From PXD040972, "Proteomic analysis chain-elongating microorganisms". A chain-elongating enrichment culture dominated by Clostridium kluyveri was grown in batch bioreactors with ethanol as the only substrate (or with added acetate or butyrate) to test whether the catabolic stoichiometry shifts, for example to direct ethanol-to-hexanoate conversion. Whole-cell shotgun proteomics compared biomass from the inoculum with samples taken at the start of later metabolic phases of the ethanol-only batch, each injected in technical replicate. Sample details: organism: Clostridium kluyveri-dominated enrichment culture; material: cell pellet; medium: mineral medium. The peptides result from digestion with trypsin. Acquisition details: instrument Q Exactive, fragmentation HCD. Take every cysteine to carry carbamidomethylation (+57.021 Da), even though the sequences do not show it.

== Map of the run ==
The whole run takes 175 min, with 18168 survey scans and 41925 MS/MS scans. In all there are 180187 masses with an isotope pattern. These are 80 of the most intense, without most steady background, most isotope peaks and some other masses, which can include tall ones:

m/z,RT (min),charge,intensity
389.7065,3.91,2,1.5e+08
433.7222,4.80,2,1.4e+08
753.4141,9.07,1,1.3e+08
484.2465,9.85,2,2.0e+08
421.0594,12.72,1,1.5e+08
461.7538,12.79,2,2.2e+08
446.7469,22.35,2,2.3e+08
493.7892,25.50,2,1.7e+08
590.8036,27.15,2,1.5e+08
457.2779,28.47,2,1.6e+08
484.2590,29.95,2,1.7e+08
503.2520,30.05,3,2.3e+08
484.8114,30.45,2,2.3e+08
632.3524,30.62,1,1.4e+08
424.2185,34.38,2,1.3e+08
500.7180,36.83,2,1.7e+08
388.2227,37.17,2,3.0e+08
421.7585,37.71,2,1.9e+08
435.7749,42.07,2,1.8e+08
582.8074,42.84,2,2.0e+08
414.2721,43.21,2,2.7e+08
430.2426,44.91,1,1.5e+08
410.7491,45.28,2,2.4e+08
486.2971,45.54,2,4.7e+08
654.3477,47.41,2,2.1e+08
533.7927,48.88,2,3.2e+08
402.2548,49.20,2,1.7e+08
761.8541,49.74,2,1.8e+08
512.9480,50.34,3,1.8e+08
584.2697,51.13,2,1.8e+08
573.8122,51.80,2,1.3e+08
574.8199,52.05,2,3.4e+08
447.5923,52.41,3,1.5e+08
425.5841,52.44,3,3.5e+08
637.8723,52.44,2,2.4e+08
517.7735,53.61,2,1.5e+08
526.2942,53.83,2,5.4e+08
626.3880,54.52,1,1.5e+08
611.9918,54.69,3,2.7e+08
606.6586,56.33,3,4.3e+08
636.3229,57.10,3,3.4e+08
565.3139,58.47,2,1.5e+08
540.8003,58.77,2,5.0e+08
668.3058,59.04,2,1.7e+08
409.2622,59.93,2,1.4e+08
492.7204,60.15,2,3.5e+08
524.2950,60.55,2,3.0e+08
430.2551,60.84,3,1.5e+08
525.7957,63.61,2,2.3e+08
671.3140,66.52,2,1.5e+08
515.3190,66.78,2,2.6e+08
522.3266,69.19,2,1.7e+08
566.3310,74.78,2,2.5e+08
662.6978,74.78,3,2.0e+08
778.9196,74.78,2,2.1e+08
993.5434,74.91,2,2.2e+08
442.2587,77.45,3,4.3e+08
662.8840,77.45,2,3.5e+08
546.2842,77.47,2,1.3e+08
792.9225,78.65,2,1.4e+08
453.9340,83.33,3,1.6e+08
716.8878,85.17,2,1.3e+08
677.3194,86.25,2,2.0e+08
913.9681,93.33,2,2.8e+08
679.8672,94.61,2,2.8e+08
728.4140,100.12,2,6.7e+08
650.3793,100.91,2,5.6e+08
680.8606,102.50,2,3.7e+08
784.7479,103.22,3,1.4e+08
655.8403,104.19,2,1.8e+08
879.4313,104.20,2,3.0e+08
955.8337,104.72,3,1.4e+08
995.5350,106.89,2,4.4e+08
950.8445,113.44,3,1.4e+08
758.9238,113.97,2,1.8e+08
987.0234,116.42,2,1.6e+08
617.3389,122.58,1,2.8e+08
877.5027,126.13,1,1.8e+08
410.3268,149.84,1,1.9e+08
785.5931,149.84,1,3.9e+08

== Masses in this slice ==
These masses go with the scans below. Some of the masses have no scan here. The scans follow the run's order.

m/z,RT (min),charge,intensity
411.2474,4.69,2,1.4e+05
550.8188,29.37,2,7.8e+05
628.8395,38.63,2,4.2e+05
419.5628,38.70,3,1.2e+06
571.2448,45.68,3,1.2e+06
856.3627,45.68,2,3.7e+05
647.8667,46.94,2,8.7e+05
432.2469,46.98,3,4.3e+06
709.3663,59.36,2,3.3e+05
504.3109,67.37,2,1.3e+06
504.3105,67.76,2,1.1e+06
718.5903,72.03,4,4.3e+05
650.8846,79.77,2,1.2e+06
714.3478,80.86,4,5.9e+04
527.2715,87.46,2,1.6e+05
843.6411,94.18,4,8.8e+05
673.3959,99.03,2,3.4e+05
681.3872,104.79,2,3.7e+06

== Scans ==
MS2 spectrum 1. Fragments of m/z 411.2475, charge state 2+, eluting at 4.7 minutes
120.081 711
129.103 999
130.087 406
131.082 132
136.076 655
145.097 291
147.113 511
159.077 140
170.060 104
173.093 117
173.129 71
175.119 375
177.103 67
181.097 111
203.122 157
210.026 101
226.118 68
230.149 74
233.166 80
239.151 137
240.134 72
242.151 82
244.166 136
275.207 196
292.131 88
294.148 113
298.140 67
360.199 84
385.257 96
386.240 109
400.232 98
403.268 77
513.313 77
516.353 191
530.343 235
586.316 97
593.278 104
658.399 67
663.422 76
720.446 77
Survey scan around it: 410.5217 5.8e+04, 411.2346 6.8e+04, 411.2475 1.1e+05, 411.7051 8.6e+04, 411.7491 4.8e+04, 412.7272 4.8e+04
Annotation:
147.113 y1 +K
275.207 y2 +K
403.268 y3 +Q
516.353 y4 +I
663.422 y5 +F
720.446 y6 +G
159.077 b2 +TG
129.103 y1-H2O
130.087 y1-NH3
385.257 y3-H2O
386.240 y3-NH3
131.082 a2
120.081 immonium F
First choice: TGFIQKK
Match confidence: firm, 98%

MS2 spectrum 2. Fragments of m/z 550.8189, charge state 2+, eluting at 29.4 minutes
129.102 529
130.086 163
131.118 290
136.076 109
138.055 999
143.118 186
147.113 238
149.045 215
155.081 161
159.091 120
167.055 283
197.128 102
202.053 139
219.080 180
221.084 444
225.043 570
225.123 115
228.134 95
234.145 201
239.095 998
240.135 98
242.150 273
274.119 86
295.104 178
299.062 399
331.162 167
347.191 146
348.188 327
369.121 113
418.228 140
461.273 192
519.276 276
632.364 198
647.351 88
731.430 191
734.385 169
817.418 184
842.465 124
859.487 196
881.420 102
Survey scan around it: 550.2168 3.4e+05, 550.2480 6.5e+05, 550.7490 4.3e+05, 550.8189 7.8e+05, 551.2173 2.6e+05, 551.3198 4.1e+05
Annotation:
147.113 y1 +K
347.191 y3 +AE
418.228 y4 +A
519.276 y5 +T
632.364 y6 +I
731.430 y7 +V
859.487 y8 +Q
242.150 b2 +IQ
129.102 y1-H2O
130.086 y1-NH3
842.465 y8-NH3
225.123 b2-NH3
First choice: IQQVITAAEK
Match confidence: firm, 99%
Probably co-isolated: AM(+15.99)M(+15.99)SWINSK (2+, m/z 550.25): b2 219.080, y2 234.145, y3 348.188, y4 461.273, y5 647.351, y6 734.385, y7 881.420

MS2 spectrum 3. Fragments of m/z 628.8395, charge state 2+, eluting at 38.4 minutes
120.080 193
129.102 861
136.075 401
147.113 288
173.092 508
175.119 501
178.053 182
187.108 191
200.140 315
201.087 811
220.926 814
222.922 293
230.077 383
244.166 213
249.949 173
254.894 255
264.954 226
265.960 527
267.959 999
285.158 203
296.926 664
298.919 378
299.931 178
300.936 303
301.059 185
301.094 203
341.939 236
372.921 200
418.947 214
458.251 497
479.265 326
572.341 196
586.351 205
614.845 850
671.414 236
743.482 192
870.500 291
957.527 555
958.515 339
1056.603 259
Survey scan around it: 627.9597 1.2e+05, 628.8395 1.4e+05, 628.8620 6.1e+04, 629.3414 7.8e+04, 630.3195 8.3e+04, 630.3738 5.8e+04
Annotation:
175.119 y1 +R
458.251 y3 +PW
586.351 y4 +K
870.500 y8
957.527 y9 +S
479.265 y9++
1056.603 y10 +V
201.087 b2 +AE
173.092 a2
285.158 int GGGI
First choice: AEVSGGGIKPWR
Match confidence: firm, 99%

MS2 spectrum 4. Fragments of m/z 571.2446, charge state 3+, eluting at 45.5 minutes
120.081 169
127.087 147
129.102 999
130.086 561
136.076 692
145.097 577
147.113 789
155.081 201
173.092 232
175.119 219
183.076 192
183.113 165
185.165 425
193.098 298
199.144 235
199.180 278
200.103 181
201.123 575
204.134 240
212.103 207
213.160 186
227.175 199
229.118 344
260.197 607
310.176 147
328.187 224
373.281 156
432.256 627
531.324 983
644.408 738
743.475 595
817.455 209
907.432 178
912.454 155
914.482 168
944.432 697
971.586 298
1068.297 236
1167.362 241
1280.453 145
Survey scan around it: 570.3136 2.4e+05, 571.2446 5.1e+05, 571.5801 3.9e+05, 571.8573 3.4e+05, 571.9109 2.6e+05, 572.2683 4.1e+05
Annotation:
147.113 y1 +K
260.197 y2 +L
373.281 y3 +I
907.432 y7
173.092 b2 +AT
129.102 y1-H2O
130.086 y1-NH3
155.081 b2-H2O
212.103 b3-H2O
145.097 a2
328.187 int DVI
136.076 immonium Y
First choice: ATGYCDHCCDVILK
Match confidence: good, 90%

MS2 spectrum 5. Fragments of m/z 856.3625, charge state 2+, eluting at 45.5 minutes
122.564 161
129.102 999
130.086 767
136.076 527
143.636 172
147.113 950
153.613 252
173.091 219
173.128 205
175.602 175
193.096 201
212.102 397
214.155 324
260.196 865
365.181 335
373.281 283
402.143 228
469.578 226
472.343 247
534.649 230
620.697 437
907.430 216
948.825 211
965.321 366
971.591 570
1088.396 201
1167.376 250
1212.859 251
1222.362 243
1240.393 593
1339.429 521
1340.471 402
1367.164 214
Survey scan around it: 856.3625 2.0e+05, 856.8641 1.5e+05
The same neutral mass as scan 4, at another charge and at about the same time. The peaks in common include that scan's b2, y1, y2, y3 and y7.
Annotation:
147.113 y1 +K
260.196 y2 +L
373.281 y3 +I
472.343 y4 +V
907.430 y7 +CCD
173.091 b2 +AT
965.321 b8
1240.393 b10 +CD
620.697 b10++
1339.429 b11 +V
129.102 y1-H2O
130.086 y1-NH3
212.102 b3-H2O
1222.362 b10-H2O
136.076 immonium Y
First choice: ATGYCDHCCDVILK
Match confidence: firm, 99%

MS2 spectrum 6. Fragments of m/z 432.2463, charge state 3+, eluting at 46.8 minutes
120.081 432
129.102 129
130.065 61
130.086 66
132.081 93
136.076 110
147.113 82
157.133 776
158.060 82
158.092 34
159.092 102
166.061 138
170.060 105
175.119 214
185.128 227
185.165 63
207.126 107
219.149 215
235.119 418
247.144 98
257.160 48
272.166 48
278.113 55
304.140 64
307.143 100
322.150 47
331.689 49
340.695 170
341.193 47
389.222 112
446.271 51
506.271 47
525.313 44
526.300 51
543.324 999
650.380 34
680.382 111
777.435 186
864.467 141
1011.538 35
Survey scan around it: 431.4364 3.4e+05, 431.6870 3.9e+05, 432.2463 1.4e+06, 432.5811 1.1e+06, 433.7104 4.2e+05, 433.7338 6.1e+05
Annotation:
175.119 y1 +R
446.271 y4 +TAV
543.324 y5 +P
272.166 y5++
680.382 y6 +H
340.695 y6++
777.435 y7 +P
389.222 y7++
864.467 y8 +S
1011.538 y9 +F
506.271 y9++
185.128 b2 +AI
158.092 y1-NH3
257.160 y2-NH3
525.313 y5-H2O
526.300 y5-NH3
331.689 y6-H2O++
157.133 a2
219.149 int VF-CO
235.119 int PH
247.144 int VF
304.140 int SPH-H2O
322.150 int SPH
120.081 immonium F
First choice: AIVFSPHPTAVR
Match confidence: firm, 99%

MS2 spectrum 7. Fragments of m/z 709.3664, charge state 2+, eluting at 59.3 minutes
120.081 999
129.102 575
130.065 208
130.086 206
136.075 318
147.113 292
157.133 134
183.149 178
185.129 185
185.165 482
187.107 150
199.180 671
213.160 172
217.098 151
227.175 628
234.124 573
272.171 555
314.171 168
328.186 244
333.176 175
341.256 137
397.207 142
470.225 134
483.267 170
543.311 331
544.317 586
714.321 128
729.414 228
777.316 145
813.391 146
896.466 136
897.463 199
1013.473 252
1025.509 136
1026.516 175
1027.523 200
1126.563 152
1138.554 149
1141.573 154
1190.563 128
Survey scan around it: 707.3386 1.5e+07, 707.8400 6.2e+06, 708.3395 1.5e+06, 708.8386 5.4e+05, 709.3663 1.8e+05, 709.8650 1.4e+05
Annotation:
147.113 y1 +K
729.414 y7
213.160 b2 +IV
328.186 b3 +D
129.102 y1-H2O
130.086 y1-NH3
1141.573 y11-CH4SO
1025.509 b10-H2O
185.165 a2
1026.516 b10-H2O 13C
1027.523 b10-H2O 13C2
First choice: IVDVDM(+15.99)PVTGDIK
Match confidence: good, 90%

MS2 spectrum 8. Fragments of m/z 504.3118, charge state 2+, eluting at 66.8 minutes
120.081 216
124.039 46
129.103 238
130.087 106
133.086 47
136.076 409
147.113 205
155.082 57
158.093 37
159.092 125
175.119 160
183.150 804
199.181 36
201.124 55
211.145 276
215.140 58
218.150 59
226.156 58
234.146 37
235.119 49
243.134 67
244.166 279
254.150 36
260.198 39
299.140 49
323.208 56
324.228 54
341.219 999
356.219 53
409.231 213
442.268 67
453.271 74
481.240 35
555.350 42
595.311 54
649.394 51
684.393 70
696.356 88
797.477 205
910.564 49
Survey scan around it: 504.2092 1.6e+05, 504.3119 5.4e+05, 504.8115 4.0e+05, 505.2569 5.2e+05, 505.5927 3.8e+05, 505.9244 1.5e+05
Annotation:
147.113 y1 +K
244.166 y2 +P
341.219 y3 +P
442.268 y4 +T
555.350 y5 +L
684.393 y6 +E
797.477 y7 +L
910.564 y8 +I
211.145 b2 +PI
324.228 b3 +L
453.271 b4 +E
129.103 y1-H2O
130.087 y1-NH3
226.156 y2-H2O
323.208 y3-H2O
649.394 b6-H2O
183.150 a2
215.140 int LT
243.134 int LE
356.219 int ILE
First choice: PILELTPPK
Match confidence: firm, 99%

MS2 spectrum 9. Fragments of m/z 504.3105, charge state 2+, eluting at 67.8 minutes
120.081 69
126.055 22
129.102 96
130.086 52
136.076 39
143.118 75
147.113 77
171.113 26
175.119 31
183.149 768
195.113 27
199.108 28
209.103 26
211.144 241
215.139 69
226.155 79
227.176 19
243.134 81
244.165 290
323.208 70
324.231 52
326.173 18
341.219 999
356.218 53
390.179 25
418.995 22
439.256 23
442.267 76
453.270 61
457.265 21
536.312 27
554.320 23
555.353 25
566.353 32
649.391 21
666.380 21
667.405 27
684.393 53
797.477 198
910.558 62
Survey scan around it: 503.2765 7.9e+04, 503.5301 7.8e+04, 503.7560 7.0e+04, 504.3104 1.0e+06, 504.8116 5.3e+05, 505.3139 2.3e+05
The same precursor as scan 8. The peaks in common include that scan's y1, y2, y3, y4, y5, y6, y7 and y8.
Annotation:
147.113 y1 +K
244.165 y2 +P
341.219 y3 +P
442.267 y4 +T
555.353 y5 +L
684.393 y6 +E
797.477 y7 +L
910.558 y8 +I
211.144 b2 +PI
324.231 b3 +L
453.270 b4 +E
566.353 b5 +L
667.405 b6 +T
129.102 y1-H2O
130.086 y1-NH3
226.155 y2-H2O
323.208 y3-H2O
666.380 y6-H2O
649.391 b6-H2O
183.149 a2
171.113 int TP-CO
195.113 int PP
199.108 int TP
215.139 int LT
227.176 int IL
243.134 int LE
356.218 int ILE
457.265 int LELT
First choice: PILELTPPK
Match confidence: firm, 99%

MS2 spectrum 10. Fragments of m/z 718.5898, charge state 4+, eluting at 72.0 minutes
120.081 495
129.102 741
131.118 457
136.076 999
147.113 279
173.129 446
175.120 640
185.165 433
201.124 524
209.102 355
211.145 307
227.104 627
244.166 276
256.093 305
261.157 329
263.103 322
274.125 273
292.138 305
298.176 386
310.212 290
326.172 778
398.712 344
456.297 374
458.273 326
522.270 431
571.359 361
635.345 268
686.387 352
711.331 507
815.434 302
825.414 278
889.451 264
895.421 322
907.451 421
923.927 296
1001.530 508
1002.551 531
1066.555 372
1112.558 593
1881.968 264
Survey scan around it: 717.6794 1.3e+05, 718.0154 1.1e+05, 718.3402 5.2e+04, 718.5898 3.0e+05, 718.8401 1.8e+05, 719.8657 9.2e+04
Annotation:
175.120 y1 +R
522.270 y4 +SLM(+15.99)
635.345 y5 +I
895.421 y16++
923.927 y17++ +G
274.125 b2 +IC
292.138 b5++ +ATH
711.331 b7 +AG
458.273 y4-CH4SO
571.359 y5-CH4SO
686.387 y6-CH4SO
815.434 y7-CH4SO
1001.530 y9-CH4SO
907.451 b9-H2O
First choice: ICATHAGITVGEDGASHQSVEDISLM(+15.99)R via the M+1 peak
Match confidence: good, 90%

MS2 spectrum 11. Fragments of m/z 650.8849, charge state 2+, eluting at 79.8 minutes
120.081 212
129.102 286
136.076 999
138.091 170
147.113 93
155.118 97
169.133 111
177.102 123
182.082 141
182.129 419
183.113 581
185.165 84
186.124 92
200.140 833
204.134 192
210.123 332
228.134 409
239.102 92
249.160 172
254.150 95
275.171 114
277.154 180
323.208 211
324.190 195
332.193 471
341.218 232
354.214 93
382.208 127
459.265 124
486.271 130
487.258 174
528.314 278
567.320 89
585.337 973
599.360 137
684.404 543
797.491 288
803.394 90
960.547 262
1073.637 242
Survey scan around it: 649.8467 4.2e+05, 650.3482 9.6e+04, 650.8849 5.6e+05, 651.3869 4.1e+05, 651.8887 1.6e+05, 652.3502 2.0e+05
Annotation:
147.113 y1 +K
204.134 y2 +G
275.171 y3 +A
332.193 y4 +G
528.314 y6 +PV
585.337 y7 +G
684.404 y8 +V
797.491 y9 +L
960.547 y10 +Y
1073.637 y11 +L
228.134 b2 +QV
341.218 b3 +L
129.102 y1-H2O
186.124 y2-H2O
210.123 b2-H2O
323.208 b3-H2O
324.190 b3-NH3
486.271 b4-H2O
487.258 b4-NH3
599.360 b5-H2O
200.140 a2
249.160 int LY-CO
254.150 int VGP
277.154 int LY
382.208 int PVGAG
136.076 immonium Y
First choice: QVLYLVGPVGAGK
Match confidence: firm, 99%

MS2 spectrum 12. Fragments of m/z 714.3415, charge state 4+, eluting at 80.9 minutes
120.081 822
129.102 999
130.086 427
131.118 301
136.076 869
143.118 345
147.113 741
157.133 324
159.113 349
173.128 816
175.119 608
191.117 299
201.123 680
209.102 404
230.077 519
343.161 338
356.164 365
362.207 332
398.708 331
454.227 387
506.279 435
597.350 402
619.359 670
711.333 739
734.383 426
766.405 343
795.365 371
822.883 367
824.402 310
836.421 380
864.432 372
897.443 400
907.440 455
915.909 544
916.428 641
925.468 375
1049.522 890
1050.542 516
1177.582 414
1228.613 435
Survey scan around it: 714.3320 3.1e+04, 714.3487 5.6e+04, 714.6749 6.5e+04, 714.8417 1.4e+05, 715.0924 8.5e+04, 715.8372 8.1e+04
Annotation:
175.119 y1 +R
506.279 y4 +SLM
619.359 y5 +I
734.383 y6 +D
1049.522 y9 +SVE
1177.582 y10 +Q
822.883 y15++
915.909 y17++ +GE
711.333 b7
356.164 b7++
824.402 b8 +I
925.468 b9 +T
907.440 b9-H2O
454.227 b9-H2O++
First choice: ICATHAGITVGEDGASHQSVEDISLMR
Match confidence: good, 90%

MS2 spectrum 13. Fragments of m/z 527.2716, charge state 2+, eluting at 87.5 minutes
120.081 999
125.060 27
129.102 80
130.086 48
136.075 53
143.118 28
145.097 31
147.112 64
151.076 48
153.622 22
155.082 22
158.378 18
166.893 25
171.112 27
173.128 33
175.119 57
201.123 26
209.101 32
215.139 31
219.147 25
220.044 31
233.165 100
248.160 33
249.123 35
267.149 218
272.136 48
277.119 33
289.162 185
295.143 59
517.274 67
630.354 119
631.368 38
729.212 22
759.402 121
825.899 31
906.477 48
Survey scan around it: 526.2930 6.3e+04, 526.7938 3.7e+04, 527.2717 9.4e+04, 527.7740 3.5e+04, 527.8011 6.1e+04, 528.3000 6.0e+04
Annotation:
175.119 y1 +R
289.162 y2 +N
517.274 y4 +LD
630.354 y5 +L
759.402 y6 +E
906.477 y7 +F
295.143 b2 +FF
272.136 y2-NH3
267.149 a2
249.123 int FE-CO
277.119 int FE
120.081 immonium F
First choice: FFELLDNR
Match confidence: firm, 99%

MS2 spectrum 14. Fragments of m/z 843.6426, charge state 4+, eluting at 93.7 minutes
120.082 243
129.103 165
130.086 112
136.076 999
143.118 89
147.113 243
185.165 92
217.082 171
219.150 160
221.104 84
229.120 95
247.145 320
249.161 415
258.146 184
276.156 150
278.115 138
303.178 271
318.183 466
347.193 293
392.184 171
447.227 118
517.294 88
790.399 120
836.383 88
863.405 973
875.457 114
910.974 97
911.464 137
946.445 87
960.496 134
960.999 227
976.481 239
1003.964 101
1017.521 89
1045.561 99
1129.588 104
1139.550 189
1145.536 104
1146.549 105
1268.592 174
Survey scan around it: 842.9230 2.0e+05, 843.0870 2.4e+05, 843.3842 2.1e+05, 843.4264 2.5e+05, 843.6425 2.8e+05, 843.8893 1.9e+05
Annotation: -
First choice: none found

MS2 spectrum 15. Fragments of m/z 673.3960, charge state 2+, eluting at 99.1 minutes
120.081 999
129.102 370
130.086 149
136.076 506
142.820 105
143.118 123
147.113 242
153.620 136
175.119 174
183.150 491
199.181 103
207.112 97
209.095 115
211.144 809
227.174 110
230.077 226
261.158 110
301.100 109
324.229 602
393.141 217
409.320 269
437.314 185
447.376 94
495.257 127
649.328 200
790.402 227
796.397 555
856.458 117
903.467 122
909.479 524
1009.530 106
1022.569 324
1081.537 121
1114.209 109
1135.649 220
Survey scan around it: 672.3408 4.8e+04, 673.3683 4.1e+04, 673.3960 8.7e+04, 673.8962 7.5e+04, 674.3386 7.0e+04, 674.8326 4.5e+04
Annotation:
175.119 y1 +R
649.328 y7
796.397 y8 +F
909.479 y9 +I
1022.569 y10 +I
1135.649 y11 +L
211.144 b2 +LP
324.229 b3 +L
437.314 b4 +I
183.150 a2
409.320 a4
199.181 int LI-CO
227.174 int LI
261.158 int IF
120.081 immonium F
First choice: LPLIIFTTSGGAR
Match confidence: firm, 99%

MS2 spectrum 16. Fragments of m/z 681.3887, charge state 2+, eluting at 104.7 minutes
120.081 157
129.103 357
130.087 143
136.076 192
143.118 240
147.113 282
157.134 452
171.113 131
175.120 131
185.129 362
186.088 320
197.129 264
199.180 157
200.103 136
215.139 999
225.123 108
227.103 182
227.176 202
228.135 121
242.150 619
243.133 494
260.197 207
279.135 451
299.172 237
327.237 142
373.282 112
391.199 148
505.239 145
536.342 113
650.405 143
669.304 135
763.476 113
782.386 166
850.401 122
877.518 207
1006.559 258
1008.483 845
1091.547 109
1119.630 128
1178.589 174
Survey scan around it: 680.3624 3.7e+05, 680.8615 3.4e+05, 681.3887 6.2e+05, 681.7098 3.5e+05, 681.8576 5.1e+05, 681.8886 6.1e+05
Annotation:
147.113 y1 +K
260.197 y2 +L
373.282 y3 +I
536.342 y4 +Y
763.476 y6 +IN
877.518 y7 +N
1006.559 y8 +E
1119.630 y9 +L
243.133 b2 +EL
129.103 y1-H2O
130.087 y1-NH3
225.123 b2-H2O
215.139 a2
391.199 int INY
505.239 int NINY
136.076 immonium Y
First choice: ELLENINYILK
Match confidence: firm, 99%

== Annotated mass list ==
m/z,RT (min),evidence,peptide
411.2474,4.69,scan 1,TGFIQKK
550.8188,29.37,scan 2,IQQVITAAEK
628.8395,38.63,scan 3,AEVSGGGIKPWR
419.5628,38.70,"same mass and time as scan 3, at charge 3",AEVSGGGIKPWR
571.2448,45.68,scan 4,ATGYCDHCCDVILK
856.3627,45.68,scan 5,ATGYCDHCCDVILK
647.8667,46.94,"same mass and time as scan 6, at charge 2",AIVFSPHPTAVR
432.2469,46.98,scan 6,AIVFSPHPTAVR
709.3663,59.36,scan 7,IVDVDM(+15.99)PVTGDIK
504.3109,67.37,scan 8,PILELTPPK
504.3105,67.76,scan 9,PILELTPPK
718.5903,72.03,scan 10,ICATHAGITVGEDGASHQSVEDISLM(+15.99)R via the M+1 peak
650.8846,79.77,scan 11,QVLYLVGPVGAGK
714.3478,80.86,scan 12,ICATHAGITVGEDGASHQSVEDISLMR
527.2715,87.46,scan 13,FFELLDNR
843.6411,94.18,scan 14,unlabelled
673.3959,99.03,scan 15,LPLIIFTTSGGAR
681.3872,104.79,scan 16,ELLENINYILK